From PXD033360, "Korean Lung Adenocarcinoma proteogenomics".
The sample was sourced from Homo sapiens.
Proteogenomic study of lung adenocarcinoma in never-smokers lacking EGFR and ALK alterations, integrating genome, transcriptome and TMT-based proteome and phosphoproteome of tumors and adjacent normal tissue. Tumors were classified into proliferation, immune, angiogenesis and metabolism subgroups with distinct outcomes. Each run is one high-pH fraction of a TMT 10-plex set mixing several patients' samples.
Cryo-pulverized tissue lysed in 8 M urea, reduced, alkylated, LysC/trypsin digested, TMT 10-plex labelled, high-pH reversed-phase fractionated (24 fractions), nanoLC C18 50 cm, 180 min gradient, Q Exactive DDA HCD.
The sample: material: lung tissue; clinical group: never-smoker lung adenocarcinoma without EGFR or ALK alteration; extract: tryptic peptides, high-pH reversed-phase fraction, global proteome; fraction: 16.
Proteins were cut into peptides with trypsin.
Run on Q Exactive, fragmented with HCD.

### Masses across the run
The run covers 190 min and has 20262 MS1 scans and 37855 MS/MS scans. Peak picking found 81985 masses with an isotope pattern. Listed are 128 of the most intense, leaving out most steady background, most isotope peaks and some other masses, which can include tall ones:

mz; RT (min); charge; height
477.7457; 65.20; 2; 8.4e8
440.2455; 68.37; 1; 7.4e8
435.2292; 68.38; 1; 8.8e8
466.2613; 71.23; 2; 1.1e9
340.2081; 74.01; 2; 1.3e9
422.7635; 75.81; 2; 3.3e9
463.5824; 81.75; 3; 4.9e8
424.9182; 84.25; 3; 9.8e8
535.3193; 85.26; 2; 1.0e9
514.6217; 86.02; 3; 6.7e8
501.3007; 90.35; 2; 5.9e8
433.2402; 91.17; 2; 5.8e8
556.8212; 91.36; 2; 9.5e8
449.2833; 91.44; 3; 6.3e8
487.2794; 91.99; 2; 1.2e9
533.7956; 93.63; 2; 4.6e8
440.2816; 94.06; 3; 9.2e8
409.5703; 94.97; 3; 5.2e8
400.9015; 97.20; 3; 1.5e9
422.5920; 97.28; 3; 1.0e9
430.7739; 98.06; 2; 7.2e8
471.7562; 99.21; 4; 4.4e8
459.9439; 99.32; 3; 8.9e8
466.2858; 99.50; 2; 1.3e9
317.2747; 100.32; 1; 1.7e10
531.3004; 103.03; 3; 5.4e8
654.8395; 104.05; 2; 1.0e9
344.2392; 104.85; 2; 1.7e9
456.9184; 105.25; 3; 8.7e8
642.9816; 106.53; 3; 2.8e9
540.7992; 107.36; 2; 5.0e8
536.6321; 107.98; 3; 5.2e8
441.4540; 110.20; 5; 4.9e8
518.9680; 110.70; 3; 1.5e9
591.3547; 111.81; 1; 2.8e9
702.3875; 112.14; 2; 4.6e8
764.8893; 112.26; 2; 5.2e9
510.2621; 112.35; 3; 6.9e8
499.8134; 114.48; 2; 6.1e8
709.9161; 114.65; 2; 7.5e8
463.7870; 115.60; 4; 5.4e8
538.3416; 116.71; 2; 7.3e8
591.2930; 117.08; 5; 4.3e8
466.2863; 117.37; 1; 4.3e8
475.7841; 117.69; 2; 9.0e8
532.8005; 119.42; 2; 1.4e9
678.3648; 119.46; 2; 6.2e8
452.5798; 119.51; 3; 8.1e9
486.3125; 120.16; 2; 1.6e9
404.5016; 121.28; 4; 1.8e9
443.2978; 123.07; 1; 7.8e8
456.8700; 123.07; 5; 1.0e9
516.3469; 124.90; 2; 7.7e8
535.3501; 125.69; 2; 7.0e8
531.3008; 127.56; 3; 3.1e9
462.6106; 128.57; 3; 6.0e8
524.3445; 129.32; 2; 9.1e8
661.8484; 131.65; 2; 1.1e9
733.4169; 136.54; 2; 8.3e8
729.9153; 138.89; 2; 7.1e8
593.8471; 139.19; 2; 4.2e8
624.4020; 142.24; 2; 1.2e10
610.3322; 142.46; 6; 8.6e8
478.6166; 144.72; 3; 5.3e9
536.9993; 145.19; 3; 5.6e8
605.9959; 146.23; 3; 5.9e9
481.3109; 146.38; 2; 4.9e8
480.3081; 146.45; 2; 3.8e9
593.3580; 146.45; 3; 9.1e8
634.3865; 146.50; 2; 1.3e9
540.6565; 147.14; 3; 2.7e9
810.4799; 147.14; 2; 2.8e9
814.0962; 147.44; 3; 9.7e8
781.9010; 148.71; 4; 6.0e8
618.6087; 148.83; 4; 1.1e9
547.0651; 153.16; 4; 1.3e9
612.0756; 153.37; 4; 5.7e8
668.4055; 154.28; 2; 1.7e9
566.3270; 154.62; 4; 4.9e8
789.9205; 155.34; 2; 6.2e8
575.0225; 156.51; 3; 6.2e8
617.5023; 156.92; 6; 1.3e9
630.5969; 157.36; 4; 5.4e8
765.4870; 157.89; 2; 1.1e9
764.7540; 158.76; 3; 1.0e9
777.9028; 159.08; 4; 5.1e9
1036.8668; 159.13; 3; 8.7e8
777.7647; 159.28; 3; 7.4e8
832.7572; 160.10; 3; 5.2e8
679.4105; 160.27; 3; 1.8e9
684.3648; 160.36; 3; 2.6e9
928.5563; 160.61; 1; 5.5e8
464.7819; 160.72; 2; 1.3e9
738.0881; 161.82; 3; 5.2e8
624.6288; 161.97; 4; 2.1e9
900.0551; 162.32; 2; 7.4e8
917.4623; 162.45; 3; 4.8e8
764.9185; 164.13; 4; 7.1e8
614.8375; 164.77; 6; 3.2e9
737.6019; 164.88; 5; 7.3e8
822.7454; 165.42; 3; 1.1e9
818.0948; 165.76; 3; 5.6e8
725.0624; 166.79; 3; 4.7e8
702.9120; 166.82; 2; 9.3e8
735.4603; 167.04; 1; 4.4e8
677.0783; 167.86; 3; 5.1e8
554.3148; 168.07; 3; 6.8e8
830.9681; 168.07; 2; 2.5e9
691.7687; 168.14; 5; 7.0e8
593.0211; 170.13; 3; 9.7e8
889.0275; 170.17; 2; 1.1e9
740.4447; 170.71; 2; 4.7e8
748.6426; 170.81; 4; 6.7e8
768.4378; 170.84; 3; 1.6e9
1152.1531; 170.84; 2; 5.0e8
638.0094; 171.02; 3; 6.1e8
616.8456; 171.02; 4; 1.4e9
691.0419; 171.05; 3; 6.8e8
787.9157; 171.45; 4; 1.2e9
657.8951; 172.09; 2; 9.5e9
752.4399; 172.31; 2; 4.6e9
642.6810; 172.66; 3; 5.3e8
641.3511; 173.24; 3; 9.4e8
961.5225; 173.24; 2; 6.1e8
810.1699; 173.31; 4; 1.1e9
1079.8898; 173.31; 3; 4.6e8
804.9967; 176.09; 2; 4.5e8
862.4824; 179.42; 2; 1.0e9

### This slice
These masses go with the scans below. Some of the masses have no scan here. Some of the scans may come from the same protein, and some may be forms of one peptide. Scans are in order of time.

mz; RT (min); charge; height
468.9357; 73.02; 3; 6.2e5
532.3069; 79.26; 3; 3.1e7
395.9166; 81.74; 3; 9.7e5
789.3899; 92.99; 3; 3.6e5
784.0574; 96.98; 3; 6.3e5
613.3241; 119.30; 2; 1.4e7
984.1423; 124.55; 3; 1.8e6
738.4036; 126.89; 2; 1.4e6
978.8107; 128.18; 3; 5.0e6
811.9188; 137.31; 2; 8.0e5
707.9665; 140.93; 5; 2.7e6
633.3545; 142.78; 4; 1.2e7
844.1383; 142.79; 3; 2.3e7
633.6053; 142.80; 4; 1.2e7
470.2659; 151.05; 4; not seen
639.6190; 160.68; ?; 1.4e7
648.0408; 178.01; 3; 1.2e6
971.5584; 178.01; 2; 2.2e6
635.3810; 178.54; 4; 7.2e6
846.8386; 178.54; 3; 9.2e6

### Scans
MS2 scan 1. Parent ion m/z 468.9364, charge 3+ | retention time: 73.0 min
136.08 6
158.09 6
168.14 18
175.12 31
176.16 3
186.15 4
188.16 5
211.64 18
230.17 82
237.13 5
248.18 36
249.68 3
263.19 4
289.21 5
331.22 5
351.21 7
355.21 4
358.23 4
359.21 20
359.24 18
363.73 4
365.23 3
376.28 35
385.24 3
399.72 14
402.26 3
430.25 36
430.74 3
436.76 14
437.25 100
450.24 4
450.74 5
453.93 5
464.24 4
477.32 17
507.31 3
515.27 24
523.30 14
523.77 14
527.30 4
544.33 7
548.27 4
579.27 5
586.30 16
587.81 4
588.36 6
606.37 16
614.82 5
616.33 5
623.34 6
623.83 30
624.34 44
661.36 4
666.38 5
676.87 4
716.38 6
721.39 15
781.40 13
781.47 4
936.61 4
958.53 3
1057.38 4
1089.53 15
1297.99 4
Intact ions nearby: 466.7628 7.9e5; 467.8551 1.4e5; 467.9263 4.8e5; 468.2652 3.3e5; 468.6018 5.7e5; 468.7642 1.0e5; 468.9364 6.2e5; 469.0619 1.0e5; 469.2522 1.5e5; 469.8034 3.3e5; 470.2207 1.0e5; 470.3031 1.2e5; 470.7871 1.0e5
Top candidate: [TMT6plex]-EAPRDETK[TMT6plex] via the M+1 peak
Confidence in the match: 0.99
Source protein: Methyl-CpG-binding domain protein 1 (MBD1, Q9UIS9)
Identified fragments: cleaved tag at 230.17, a1 at 331.22, b1 at 359.21, y1 at 376.28, b5++ at 399.72, a2 at 402.26, b2 at 430.25, y5-NH3++ at 430.74, b6++ at 464.24, y2 at 477.32, y7++ at 523.30, b3 at 527.30, y3-H2O at 588.36, y3 at 606.37, b4-NH3 at 666.38, y4 at 721.39, b5-NH3 at 781.40

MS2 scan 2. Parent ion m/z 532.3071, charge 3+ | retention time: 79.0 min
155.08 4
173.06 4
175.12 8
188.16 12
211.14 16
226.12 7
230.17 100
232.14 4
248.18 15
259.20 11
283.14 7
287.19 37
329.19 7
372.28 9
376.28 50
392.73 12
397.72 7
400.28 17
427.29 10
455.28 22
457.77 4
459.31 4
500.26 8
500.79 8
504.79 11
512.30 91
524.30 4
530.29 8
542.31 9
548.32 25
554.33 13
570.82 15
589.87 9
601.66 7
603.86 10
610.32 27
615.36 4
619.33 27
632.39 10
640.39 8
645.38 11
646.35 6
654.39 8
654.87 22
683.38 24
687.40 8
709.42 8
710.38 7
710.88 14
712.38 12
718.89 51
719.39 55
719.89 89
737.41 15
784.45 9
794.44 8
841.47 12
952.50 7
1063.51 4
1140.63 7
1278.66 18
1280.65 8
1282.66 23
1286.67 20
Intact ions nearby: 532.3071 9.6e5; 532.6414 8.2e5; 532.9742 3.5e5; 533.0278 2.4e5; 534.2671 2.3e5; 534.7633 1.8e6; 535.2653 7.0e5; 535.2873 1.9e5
Top candidate: [TMT6plex]-GPAGPQGPRGDK[TMT6plex]
Confidence in the match: 0.95
Source protein: Collagen alpha-1(I) chain (COL1A1, P02452)
Identified fragments: int GP at 155.08, int GD at 173.06, int PQ at 226.12, cleaved tag at 230.17, a1 at 259.20, int GPQ at 283.14, b1 at 287.19, y1 at 376.28, y5-NH3++ at 392.73, a3 at 427.29, b3 at 455.28, b4 at 512.30, b9++ at 524.30, y8++ at 542.31, y3 at 548.32, y9++ at 570.82, b11++ at 610.32, y11-NH3++ at 646.35, y11++ at 654.87, y4-NH3 at 687.40, a6 at 709.42, b6 at 737.41, y5-NH3 at 784.45, b7 at 794.44, y6-NH3 at 841.47, y9 at 1140.63

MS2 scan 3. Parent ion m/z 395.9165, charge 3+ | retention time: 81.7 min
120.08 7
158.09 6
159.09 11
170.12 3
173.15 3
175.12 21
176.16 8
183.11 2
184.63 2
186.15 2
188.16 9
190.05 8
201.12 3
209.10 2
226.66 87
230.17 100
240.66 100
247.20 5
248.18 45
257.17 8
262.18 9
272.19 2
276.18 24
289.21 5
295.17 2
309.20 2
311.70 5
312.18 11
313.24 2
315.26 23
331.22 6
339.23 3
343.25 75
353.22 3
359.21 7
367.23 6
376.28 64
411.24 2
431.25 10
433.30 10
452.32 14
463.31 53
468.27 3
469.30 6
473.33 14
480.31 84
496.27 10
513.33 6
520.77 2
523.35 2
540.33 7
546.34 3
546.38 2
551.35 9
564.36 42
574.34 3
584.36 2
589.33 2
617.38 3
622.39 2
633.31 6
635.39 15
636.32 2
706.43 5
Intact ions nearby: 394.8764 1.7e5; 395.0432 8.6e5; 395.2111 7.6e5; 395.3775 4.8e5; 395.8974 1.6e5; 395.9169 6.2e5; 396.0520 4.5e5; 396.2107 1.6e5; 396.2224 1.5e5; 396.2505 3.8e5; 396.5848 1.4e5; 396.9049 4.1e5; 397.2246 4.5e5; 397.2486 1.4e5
Top candidate: [TMT6plex]-LHAATSK[TMT6plex]
Confidence in the match: 0.99
Source protein: V-type proton ATPase subunit C 1 (ATP6V1C1, P21283)
Identified fragments: int HA at 209.10, cleaved tag at 230.17, b2++ at 240.66, b3++ at 276.18, y4-H2O++ at 309.20, b4++ at 311.70, a1 at 315.26, b1 at 343.25, b5-H2O++ at 353.22, y1 at 376.28, a2 at 452.32, y2 at 463.31, b2 at 480.31, a3 at 523.35, y3-H2O at 546.34, b3 at 551.35, y3 at 564.36, y4-H2O at 617.38, b4 at 622.39, y4 at 635.39, y5 at 706.43

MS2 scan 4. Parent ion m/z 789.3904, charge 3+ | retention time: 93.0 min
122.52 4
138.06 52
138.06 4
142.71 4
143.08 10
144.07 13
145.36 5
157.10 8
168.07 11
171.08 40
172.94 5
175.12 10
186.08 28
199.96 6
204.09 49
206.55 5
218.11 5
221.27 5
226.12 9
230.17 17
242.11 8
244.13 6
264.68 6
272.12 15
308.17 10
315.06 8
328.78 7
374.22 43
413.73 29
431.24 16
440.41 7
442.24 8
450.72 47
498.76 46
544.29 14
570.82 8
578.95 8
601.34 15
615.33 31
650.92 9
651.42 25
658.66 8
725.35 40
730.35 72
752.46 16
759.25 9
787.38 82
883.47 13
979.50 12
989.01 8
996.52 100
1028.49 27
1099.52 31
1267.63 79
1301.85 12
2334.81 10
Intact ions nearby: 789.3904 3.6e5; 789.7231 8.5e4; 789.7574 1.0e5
Top candidate: [TMT6plex]-GSP[Oxidation]GADGP[Oxidation]AGAP[Oxidation]GTP[Oxidation]GPQGIAGQR
Confidence in the match: 0.75
Source protein: Collagen alpha-1(I) chain (COL1A1, P02452), if the peptide is right
Identified fragments: int P[Oxidation]G-CO at 143.08, int P[Oxidation]G at 171.08, y1 at 175.12, int PQ at 226.12, cleaved tag at 230.17, int P[Oxidation]GA at 242.11, int P[Oxidation]GT at 272.12, b2 at 374.22, y8++ at 413.73, y4 at 431.24, y9++ at 442.24, y10++ at 498.76, b4 at 544.29, y6 at 601.34, b5 at 615.33, b6 at 730.35, b7 at 787.38, y9 at 883.47, y10-NH3 at 979.50, y10 at 996.52, b10 at 1028.49, b11 at 1099.52, y13 at 1267.63

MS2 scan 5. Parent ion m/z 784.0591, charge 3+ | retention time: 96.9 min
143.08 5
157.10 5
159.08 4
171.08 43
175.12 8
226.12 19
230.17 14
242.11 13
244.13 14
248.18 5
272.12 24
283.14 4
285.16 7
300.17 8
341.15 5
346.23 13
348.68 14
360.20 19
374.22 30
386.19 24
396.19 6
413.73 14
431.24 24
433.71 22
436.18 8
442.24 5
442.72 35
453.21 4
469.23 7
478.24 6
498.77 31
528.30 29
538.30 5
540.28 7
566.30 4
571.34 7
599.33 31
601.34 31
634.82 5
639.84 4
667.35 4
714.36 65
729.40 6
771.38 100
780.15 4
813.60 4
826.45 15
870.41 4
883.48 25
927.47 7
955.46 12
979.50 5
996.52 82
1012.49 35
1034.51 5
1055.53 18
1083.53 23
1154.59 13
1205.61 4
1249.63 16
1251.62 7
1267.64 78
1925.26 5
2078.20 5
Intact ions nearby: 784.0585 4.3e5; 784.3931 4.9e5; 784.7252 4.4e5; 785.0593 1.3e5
Top candidate: [TMT6plex]-GSPGADGP[Oxidation]AGAP[Oxidation]GTP[Oxidation]GPQGIAGQR
Confidence in the match: 0.75
Source protein: Collagen alpha-1(I) chain (COL1A1, P02452), if the peptide is right
Identified fragments: int GP[Oxidation]-CO at 143.08, int GT at 159.08, int GP[Oxidation] at 171.08, y1 at 175.12, int PQ at 226.12, cleaved tag at 230.17, int SPG at 242.11, int P[Oxidation]GT at 272.12, int GPQ at 283.14, int PGAD at 341.15, a2 at 346.23, y3 at 360.20, b2 at 374.22, int P[Oxidation]GPQ at 396.19, y8++ at 413.73, y4 at 431.24, y9++ at 442.24, int P[Oxidation]GPQG at 453.21, y10++ at 498.77, b4 at 528.30, y11-H2O++ at 540.28, int P[Oxidation]GPQGI at 566.30, a5 at 571.34, b5 at 599.33, y6 at 601.34, b6 at 714.36, y7 at 729.40, b7 at 771.38, y8 at 826.45, y9 at 883.48, a9 at 927.47, b9 at 955.46, y10-NH3 at 979.50, y10 at 996.52, b10 at 1012.49, a11 at 1055.53, b11 at 1083.53, y12 at 1154.59, y13-H2O at 1249.63, y13 at 1267.64

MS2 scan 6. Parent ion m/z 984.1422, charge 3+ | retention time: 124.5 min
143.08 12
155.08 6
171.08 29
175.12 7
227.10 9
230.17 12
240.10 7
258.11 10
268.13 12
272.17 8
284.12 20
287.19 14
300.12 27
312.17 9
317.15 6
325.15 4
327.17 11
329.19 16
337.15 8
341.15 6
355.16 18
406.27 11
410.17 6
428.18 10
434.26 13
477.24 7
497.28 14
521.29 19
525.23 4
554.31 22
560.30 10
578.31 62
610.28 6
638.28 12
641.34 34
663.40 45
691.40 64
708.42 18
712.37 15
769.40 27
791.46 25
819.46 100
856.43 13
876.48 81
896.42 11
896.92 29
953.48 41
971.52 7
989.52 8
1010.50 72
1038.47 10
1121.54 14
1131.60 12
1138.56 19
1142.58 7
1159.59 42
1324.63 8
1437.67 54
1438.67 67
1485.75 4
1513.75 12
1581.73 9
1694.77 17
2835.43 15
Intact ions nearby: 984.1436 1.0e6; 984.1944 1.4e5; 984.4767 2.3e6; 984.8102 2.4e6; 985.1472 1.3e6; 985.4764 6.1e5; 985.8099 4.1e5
Top candidate: [TMT6plex]-GFSGLQGP[Oxidation]P[Oxidation]GPP[Oxidation]GSP[Oxidation]GEQGPSGASGPAGPR
Confidence in the match: 0.75
Source protein: Collagen alpha-1(I) chain (COL1A1, P02452), if the peptide is right
Identified fragments: int GP[Oxidation]-CO at 143.08, int GP at 155.08, int GP[Oxidation] at 171.08, y1 at 175.12, int P[Oxidation]P[Oxidation] at 227.10, cleaved tag at 230.17, int EQ-H2O at 240.10, int EQ at 258.11, int P[Oxidation]GP at 268.13, y2 at 272.17, int GP[Oxidation]P[Oxidation] at 284.12, b1 at 287.19, int P[Oxidation]GE at 300.12, y3-NH3 at 312.17, int GPP[Oxidation]G at 325.15, y3 at 329.19, int GP[Oxidation]P[Oxidation]G at 341.15, int PP[Oxidation]GS at 355.16, a2 at 406.27, int P[Oxidation]GEQ at 428.18, b2 at 434.26, y11++ at 477.24, y5 at 497.28, b3 at 521.29, int P[Oxidation]GPP[Oxidation]GS at 525.23, y6 at 554.31, b4-H2O at 560.30, b4 at 578.31, y7 at 641.34, a5 at 663.40, b5 at 691.40, y8 at 712.37, y9 at 769.40, a6 at 791.46, b6 at 819.46, y10 at 856.43, b7 at 876.48, y20++ at 896.42, y11 at 953.48, b8-H2O at 971.52, b8 at 989.52, y12 at 1010.50, y13-NH3 at 1121.54, a10 at 1131.60, y13 at 1138.56, b10 at 1159.59, y15 at 1324.63, y16 at 1437.67, y16 isotope at 1438.67, a14 at 1485.75, b14 at 1513.75, y18 at 1581.73, y19 at 1694.77

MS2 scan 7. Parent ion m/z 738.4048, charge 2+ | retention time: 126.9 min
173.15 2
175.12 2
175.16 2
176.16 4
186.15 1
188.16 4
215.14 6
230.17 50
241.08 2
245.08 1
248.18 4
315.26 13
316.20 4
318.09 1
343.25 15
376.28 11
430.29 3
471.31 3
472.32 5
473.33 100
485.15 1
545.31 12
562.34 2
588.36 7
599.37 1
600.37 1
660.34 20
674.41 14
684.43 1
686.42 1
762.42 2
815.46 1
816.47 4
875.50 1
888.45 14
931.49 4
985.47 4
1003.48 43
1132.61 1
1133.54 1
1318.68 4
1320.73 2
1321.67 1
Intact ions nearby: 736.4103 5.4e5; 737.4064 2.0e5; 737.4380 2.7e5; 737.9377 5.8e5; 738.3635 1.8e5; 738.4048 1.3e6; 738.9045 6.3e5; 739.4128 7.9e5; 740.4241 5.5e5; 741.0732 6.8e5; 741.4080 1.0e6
Top candidate: [TMT6plex]-ISDDIDDPK[TMT6plex]
Confidence in the match: 0.99
Source protein: Protein IMPACT (IMPACT, Q9P2X3)
Identified fragments: cleaved tag at 230.17, a1 at 315.26, int SDD at 318.09, b1 at 343.25, y1 at 376.28, b2 at 430.29, y2 at 473.33, b3 at 545.31, y3 at 588.36, b4 at 660.34, y5 at 816.47, b6 at 888.45, y6 at 931.49, b7-H2O at 985.47, b7 at 1003.48
Further peaks fit a co-eluting peptide: [TMT6plex]-IQQIAEGEK[TMT6plex] [z=2] - b2 at 471.31, y3 at 562.34, b3 at 599.37, y5 at 762.42, y6 at 875.50

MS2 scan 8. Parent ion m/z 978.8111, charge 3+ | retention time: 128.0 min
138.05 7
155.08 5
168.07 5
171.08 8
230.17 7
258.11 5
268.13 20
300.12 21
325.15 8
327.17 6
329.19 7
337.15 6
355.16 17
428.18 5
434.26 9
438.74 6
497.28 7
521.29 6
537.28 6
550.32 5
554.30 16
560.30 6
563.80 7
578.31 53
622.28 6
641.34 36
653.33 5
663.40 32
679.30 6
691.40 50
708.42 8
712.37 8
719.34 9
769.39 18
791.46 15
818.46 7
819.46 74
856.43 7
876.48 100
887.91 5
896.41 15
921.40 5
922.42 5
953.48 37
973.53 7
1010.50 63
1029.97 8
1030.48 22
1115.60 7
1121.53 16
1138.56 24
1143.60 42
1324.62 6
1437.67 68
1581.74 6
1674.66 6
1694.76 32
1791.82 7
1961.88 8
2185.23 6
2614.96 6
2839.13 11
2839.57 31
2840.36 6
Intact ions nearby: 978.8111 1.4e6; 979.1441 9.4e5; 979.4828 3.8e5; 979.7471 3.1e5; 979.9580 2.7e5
Top candidate: [TMT6plex]-GFSGLQGPP[Oxidation]GPP[Oxidation]GSP[Oxidation]GEQGPSGASGPAGPR
Confidence in the match: 0.70
Source protein: Collagen alpha-1(I) chain (COL1A1, P02452), if the peptide is right
Identified fragments: int GP at 155.08, int P[Oxidation]G at 171.08, cleaved tag at 230.17, int EQ at 258.11, int GPP[Oxidation] at 268.13, int P[Oxidation]GE at 300.12, int GPP[Oxidation]G at 325.15, y3 at 329.19, int PP[Oxidation]GS at 355.16, int P[Oxidation]GEQ at 428.18, b2 at 434.26, y5 at 497.28, b3 at 521.29, y6-NH3 at 537.28, a4 at 550.32, y6 at 554.30, b4-H2O at 560.30, b4 at 578.31, y7 at 641.34, a5 at 663.40, b5 at 691.40, y8 at 712.37, y16++ at 719.34, y9 at 769.39, a6 at 791.46, b6 at 819.46, y10 at 856.43, b7 at 876.48, y20++ at 896.41, y11 at 953.48, b8 at 973.53, y12 at 1010.50, y23++ at 1029.97, a10 at 1115.60, y13-NH3 at 1121.53, y13 at 1138.56, b10 at 1143.60, y15 at 1324.62, y16 at 1437.67, y18 at 1581.74, y19 at 1694.76, y20 at 1791.82, y22 at 1961.88

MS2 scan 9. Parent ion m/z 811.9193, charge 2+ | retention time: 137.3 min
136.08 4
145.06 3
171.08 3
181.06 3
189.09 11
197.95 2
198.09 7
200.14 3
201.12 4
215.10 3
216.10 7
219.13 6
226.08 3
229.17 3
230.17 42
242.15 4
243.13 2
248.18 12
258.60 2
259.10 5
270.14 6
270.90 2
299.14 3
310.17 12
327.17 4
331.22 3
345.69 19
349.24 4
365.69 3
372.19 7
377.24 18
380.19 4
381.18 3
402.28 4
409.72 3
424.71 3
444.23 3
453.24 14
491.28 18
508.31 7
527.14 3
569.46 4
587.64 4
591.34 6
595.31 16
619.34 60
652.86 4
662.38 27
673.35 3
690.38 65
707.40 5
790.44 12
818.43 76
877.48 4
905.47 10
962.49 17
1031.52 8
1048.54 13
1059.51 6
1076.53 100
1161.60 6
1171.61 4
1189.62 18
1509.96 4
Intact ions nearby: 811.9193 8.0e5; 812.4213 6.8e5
Top candidate: [TMT6plex]-FNQAQSGNIQSTV
Confidence in the match: 0.99
Source protein: Signal transducer and activator of transcription 1-alpha/beta (STAT1, P42224)
Identified fragments: int SG at 145.06, int ST-H2O at 171.08, int ST at 189.09, int QS-H2O at 198.09, y2-H2O at 201.12, int QS at 216.10, y2 at 219.13, cleaved tag at 230.17, int IQ at 242.15, int SGN at 259.10, a1 at 349.24, int SGNI at 372.19, b1 at 377.24, b2 at 491.28, a3 at 591.34, b3 at 619.34, a4 at 662.38, b4-NH3 at 673.35, b4 at 690.38, a5 at 790.44, b5 at 818.43, a6 at 877.48, b6 at 905.47, b7 at 962.49, a8 at 1048.54, b8-NH3 at 1059.51, b8 at 1076.53, b9-H2O at 1171.61, b9 at 1189.62

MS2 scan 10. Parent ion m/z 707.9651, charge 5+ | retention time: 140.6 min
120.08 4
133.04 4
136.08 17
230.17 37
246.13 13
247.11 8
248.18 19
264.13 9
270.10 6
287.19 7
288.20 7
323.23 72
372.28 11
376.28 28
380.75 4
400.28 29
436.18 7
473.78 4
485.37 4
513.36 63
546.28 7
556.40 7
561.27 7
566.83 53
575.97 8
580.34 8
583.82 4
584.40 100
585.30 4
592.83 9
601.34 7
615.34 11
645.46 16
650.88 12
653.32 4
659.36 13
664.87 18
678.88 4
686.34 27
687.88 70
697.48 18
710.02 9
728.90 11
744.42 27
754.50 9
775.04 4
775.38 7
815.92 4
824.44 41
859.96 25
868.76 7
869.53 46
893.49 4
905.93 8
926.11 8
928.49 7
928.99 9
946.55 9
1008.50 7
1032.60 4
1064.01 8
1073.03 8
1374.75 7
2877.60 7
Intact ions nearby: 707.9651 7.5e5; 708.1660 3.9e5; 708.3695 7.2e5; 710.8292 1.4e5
Top candidate: [TMT6plex]-GLLALGDYM[Oxidation]NVQC[Carbamidomethyl]HAC[Carbamidomethyl]IGGTNVGEDIRK[TMT6plex]
Confidence in the match: 0.99
Source protein: Eukaryotic initiation factor 4A-III (EIF4A3, P38919)
Identified fragments: imm(C(cam)) at 133.04, imm(Y) at 136.08, cleaved tag at 230.17, b1 at 287.19, y3++ at 323.23, a2 at 372.28, y1 at 376.28, y4++ at 380.75, b2 at 400.28, y6++ at 473.78, a3 at 485.37, b3 at 513.36, a4 at 556.40, y8++ at 580.34, b4 at 584.40, y3 at 645.46, y10++ at 659.36, y11-H2O++ at 678.88, y11++ at 687.88, b5 at 697.48, y12++ at 744.42, b6 at 754.50, y13-NH3++ at 815.92, y13++ at 824.44, y14++ at 859.96, b7 at 869.53, y15++ at 928.49, y15++ isotope at 928.99, y6 at 946.55, y16++ at 1008.50, b8 at 1032.60, y17-NH3++ at 1064.01, y11 at 1374.75

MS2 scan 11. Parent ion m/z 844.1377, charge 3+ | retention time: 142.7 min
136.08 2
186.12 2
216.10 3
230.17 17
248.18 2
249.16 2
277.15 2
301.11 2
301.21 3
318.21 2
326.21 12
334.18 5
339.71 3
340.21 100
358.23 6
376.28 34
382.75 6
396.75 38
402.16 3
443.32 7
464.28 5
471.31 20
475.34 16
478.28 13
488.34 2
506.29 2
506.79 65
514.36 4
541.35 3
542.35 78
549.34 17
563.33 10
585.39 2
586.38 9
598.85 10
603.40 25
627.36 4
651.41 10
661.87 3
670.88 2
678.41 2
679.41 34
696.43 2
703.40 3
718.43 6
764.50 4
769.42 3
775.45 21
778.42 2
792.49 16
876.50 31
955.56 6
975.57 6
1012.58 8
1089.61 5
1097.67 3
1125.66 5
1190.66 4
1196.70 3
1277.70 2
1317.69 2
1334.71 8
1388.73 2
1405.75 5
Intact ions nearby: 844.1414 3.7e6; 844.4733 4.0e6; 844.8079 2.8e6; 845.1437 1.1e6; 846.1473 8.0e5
Top candidate: [TMT6plex]-AGIAHLYGIAGSTNVTGDQVK[TMT6plex]
Confidence in the match: 0.99
Source protein: Fructose-1,6-bisphosphatase 1 (FBP1, P09467)
Identified fragments: imm(Y) at 136.08, int TN at 216.10, cleaved tag at 230.17, int LY-CO at 249.16, int LY at 277.15, int GDQ at 301.11, b1 at 301.21, int LYG at 334.18, b5++ at 340.21, b2 at 358.23, y1 at 376.28, b6++ at 396.75, int TGDQ at 402.16, a3 at 443.32, b3 at 471.31, y2 at 475.34, b7++ at 478.28, b8++ at 506.79, a4 at 514.36, b4 at 542.35, b9++ at 563.33, y3-H2O at 585.39, y3-NH3 at 586.38, b10++ at 598.85, y3 at 603.40, b11++ at 627.36, a5 at 651.41, b12-H2O++ at 661.87, b12++ at 670.88, b5 at 679.41, y4 at 718.43, a6 at 764.50, b14-H2O++ at 769.42, y5 at 775.45, b14++ at 778.42, b6 at 792.49, y6 at 876.50, b7 at 955.56, y7 at 975.57, b8 at 1012.58, y8 at 1089.61, a9 at 1097.67, b9 at 1125.66, y9 at 1190.66, b10 at 1196.70, y10 at 1277.70, y11-NH3 at 1317.69, y11 at 1334.71, y12-NH3 at 1388.73, y12 at 1405.75

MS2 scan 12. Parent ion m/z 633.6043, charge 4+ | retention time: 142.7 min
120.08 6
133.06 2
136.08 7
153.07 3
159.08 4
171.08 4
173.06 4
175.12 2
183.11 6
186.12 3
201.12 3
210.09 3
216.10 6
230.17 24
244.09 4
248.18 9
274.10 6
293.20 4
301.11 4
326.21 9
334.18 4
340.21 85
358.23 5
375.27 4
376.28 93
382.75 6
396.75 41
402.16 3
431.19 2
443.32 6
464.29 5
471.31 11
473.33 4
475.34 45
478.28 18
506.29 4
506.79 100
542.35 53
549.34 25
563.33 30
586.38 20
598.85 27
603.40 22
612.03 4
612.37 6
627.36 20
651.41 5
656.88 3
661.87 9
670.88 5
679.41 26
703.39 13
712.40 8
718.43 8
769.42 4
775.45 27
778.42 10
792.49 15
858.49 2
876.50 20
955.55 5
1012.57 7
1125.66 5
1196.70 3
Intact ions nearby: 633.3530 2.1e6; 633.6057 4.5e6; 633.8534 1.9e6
Top candidate: [TMT6plex]-AGIAHLYGIAGSTNVTGDQVK[TMT6plex] via the M+1 peak
Confidence in the match: 0.95
Source protein: Fructose-1,6-bisphosphatase 1 (FBP1, P09467)
Identified fragments: imm(Y) at 136.08, int TG at 159.08, int GD at 173.06, int VT-H2O at 183.11, int VT at 201.12, int TN at 216.10, cleaved tag at 230.17, int DQ at 244.09, int TGD at 274.10, int GDQ at 301.11, int LYG at 334.18, b5++ at 340.21, b2 at 358.23, y1 at 376.28, b6++ at 396.75, int TGDQ at 402.16, a3 at 443.32, b3 at 471.31, y2 at 475.34, b7++ at 478.28, b8++ at 506.79, b4 at 542.35, b9++ at 563.33, y3-NH3 at 586.38, b10++ at 598.85, y3 at 603.40, b11++ at 627.36, a5 at 651.41, b12-H2O++ at 661.87, b12++ at 670.88, b5 at 679.41, b13-H2O++ at 712.40, y4 at 718.43, b14-H2O++ at 769.42, y5 at 775.45, b14++ at 778.42, b6 at 792.49, y6-H2O at 858.49, y6 at 876.50, b7 at 955.55, b8 at 1012.57, b9 at 1125.66, b10 at 1196.70

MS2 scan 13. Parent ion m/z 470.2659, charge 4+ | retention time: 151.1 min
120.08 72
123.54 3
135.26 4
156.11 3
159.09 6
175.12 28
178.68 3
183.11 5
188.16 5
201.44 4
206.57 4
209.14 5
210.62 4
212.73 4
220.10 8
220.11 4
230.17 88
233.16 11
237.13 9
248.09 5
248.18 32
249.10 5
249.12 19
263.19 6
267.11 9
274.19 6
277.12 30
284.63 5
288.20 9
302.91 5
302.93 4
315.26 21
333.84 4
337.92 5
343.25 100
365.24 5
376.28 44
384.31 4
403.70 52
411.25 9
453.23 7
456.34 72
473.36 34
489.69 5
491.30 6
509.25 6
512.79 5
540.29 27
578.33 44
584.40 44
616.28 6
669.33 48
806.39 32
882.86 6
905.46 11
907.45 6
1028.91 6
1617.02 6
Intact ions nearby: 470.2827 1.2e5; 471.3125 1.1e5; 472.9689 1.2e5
Top candidate: [TMT6plex]-LLQLFEVHEEHVR
Confidence in the match: 0.99
Source protein: Protein-associating with the carboxyl-terminal domain of ezrin (SCYL3, Q8IZE3)
Identified fragments: imm(F) at 120.08, y1 at 175.12, int VH-CO at 209.14, cleaved tag at 230.17, int VH at 237.13, int HE-H2O at 249.10, int FE-CO at 249.12, int HE at 267.11, y2 at 274.19, int FE at 277.12, a1 at 315.26, b1 at 343.25, y6++ at 403.70, y3 at 411.25, y7++ at 453.23, b2 at 456.34, y4 at 540.29, b3 at 584.40, y5 at 669.33, y6 at 806.39, y7 at 905.46

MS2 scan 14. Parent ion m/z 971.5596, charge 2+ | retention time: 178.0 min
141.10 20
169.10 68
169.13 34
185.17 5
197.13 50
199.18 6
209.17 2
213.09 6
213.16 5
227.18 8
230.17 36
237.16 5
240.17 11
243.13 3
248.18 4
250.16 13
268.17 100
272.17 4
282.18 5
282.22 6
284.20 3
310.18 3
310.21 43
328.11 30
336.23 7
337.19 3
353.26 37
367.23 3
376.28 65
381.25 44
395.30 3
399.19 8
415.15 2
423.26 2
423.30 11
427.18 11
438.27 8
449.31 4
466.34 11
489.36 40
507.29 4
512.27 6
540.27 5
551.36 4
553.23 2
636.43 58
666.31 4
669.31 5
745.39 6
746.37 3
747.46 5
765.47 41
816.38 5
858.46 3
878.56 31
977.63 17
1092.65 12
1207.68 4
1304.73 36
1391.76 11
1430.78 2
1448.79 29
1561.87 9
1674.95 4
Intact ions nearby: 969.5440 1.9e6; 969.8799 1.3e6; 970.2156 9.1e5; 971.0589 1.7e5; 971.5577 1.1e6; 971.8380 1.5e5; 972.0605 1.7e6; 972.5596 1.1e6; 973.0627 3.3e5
Top candidate: APVILGSPDDVLEFLK[TMT6plex]
Confidence in the match: 0.99
Source protein: Fructose-1,6-bisphosphatase 1 (FBP1, P09467)
Identified fragments: a2 at 141.10, b2 at 169.10, int PV-CO at 169.13, int VI-CO at 185.17, int PV at 197.13, int IL-CO at 199.18, int PD at 213.09, int VI at 213.16, int IL at 227.18, cleaved tag at 230.17, a3 at 240.17, int LE at 243.13, b3-H2O at 250.16, b3 at 268.17, int ILG at 284.20, int PVI at 310.21, int PDD at 328.11, a4 at 353.26, y1 at 376.28, b4 at 381.25, int SPDD at 415.15, int PVIL at 423.30, int PDDV at 427.18, y2 at 489.36, int PDDVL at 540.27, b6 at 551.36, y3 at 636.43, int PDDVLE at 669.31, y4-H2O at 747.46, y4 at 765.47, y5 at 878.56, y6 at 977.63, y7 at 1092.65, y8 at 1207.68, y9 at 1304.73, y10 at 1391.76, y11-H2O at 1430.78, y11 at 1448.79, y12 at 1561.87, y13 at 1674.95

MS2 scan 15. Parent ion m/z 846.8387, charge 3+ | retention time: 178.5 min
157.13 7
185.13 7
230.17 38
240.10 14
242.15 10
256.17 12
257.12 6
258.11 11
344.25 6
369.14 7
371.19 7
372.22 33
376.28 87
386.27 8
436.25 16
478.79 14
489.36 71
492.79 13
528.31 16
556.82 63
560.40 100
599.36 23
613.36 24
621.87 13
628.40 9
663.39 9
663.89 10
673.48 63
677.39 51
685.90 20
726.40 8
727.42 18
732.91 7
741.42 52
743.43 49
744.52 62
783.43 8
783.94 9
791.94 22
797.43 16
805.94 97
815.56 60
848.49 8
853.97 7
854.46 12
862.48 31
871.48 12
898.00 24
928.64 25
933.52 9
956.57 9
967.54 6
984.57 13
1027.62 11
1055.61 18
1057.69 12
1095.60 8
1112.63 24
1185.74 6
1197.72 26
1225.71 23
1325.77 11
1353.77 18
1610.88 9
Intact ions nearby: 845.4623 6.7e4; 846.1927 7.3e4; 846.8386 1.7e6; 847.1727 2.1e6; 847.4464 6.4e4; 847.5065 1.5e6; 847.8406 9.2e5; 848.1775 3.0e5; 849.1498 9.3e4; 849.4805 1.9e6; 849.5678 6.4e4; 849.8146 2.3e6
Top candidate: [TMT6plex]-RLEDQLAGLQQELAALALK[TMT6plex]
Confidence in the match: 0.99
Source protein: SUN domain-containing protein 2 (SUN2, Q9UH99)
Identified fragments: int LA-CO at 157.13, int LA at 185.13, cleaved tag at 230.17, int QE-H2O at 240.10, int QL at 242.15, int LAA at 256.17, int QQ at 257.12, int QE at 258.11, int QEL at 371.19, b4++ at 372.22, y1 at 376.28, b1 at 386.27, b5++ at 436.25, y2 at 489.36, b6++ at 492.79, b7++ at 528.31, b8++ at 556.82, y3 at 560.40, b9++ at 613.36, b3 at 628.40, y4 at 673.48, b10++ at 677.39, b4-NH3 at 726.40, b11-NH3++ at 732.91, b11++ at 741.42, b4 at 743.43, y5 at 744.52, b12-NH3++ at 797.43, b12++ at 805.94, y6 at 815.56, b13-NH3++ at 853.97, b5-NH3 at 854.46, b13++ at 862.48, b5 at 871.48, b14++ at 898.00, y7 at 928.64, b15++ at 933.52, a6 at 956.57, b6-NH3 at 967.54, b6 at 984.57, a7 at 1027.62, b7 at 1055.61, y8 at 1057.69, b8-NH3 at 1095.60, b8 at 1112.63, y9 at 1185.74, a9 at 1197.72, b9 at 1225.71, a10 at 1325.77, b10 at 1353.77, b12 at 1610.88

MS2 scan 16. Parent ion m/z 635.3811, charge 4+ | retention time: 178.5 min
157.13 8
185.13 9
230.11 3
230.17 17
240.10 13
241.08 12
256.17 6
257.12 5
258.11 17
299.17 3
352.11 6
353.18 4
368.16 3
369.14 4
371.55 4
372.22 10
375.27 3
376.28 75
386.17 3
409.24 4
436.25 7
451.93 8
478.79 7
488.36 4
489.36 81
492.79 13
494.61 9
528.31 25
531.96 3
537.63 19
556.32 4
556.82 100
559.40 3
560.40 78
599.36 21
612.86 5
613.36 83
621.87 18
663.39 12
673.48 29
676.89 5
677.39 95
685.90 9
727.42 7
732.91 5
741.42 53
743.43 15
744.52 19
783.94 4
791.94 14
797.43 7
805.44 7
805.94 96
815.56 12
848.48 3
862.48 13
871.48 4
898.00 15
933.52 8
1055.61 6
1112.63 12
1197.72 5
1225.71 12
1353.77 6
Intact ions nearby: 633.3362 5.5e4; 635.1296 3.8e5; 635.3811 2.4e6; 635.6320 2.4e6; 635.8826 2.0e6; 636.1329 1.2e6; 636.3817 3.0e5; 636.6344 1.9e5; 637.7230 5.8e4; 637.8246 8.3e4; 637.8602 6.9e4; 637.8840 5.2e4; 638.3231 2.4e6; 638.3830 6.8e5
The same neutral mass as scan 15, at another charge and at about the same time. Recurring here: scan 15's b14++, b15++, y1, y2, y3, y4, y5 and y6.
Top candidate: [TMT6plex]-RLEDQLAGLQQELAALALK[TMT6plex]
Confidence in the match: 0.99
Source protein: SUN domain-containing protein 2 (SUN2, Q9UH99)
Identified fragments: int LA-CO at 157.13, int LA at 185.13, int QE-CO at 230.11, cleaved tag at 230.17, int QE-H2O at 240.10, int LAA at 256.17, int QQ at 257.12, int QE at 258.11, int GLQ at 299.17, int QQE-H2O at 368.16, b4++ at 372.22, y1 at 376.28, int QQE at 386.17, b5++ at 436.25, y2 at 489.36, b6++ at 492.79, b7++ at 528.31, b8++ at 556.82, y3 at 560.40, b9++ at 613.36, y4 at 673.48, b10++ at 677.39, b11-NH3++ at 732.91, b11++ at 741.42, b4 at 743.43, y5 at 744.52, b12-NH3++ at 797.43, b12++ at 805.94, y6 at 815.56, b13++ at 862.48, b5 at 871.48, b14++ at 898.00, b15++ at 933.52, b7 at 1055.61, b8 at 1112.63, a9 at 1197.72, b9 at 1225.71, b10 at 1353.77

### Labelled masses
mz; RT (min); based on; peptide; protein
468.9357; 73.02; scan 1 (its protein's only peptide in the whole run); [TMT6plex]-EAPRDETK[TMT6plex] via the M+1 peak; MBD1 (rests on one peptide)
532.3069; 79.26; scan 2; [TMT6plex]-GPAGPQGPRGDK[TMT6plex]; COL1A1
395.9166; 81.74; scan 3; [TMT6plex]-LHAATSK[TMT6plex]; ATP6V1C1
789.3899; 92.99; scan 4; [TMT6plex]-GSP[Oxidation]GADGP[Oxidation]AGAP[Oxidation]GTP[Oxidation]GPQGIAGQR (uncertain); COL1A1, if the peptide is right
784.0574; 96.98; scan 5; [TMT6plex]-GSPGADGP[Oxidation]AGAP[Oxidation]GTP[Oxidation]GPQGIAGQR (uncertain); COL1A1, if the peptide is right
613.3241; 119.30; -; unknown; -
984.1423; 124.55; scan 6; [TMT6plex]-GFSGLQGP[Oxidation]P[Oxidation]GPP[Oxidation]GSP[Oxidation]GEQGPSGASGPAGPR (uncertain); COL1A1, if the peptide is right
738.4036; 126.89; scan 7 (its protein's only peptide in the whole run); [TMT6plex]-ISDDIDDPK[TMT6plex]; IMPACT (rests on one peptide)
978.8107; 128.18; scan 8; [TMT6plex]-GFSGLQGPP[Oxidation]GPP[Oxidation]GSP[Oxidation]GEQGPSGASGPAGPR (uncertain); COL1A1, if the peptide is right
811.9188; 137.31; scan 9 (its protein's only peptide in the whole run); [TMT6plex]-FNQAQSGNIQSTV; STAT1 (rests on one peptide)
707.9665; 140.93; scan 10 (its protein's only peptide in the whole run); [TMT6plex]-GLLALGDYM[Oxidation]NVQC[Carbamidomethyl]HAC[Carbamidomethyl]IGGTNVGEDIRK[TMT6plex]; EIF4A3 (rests on one peptide)
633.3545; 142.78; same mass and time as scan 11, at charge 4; [TMT6plex]-AGIAHLYGIAGSTNVTGDQVK[TMT6plex]; FBP1
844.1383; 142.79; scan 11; [TMT6plex]-AGIAHLYGIAGSTNVTGDQVK[TMT6plex]; FBP1
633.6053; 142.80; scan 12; [TMT6plex]-AGIAHLYGIAGSTNVTGDQVK[TMT6plex] via the M+1 peak; FBP1
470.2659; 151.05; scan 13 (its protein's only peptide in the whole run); [TMT6plex]-LLQLFEVHEEHVR; SCYL3 (rests on one peptide)
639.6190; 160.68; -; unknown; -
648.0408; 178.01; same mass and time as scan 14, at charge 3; APVILGSPDDVLEFLK[TMT6plex]; FBP1
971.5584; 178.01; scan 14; APVILGSPDDVLEFLK[TMT6plex]; FBP1
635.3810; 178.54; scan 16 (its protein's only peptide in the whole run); [TMT6plex]-RLEDQLAGLQQELAALALK[TMT6plex]; SUN2 (rests on one peptide)
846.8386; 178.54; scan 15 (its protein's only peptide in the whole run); [TMT6plex]-RLEDQLAGLQQELAALALK[TMT6plex]; SUN2 (rests on one peptide)

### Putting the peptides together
- Scans 11, 12 and 14: 2 peptides of Fructose-1,6-bisphosphatase 1 (FBP1, P09467). These scans cover residues 52-72 and 315-330 of its 338 residues.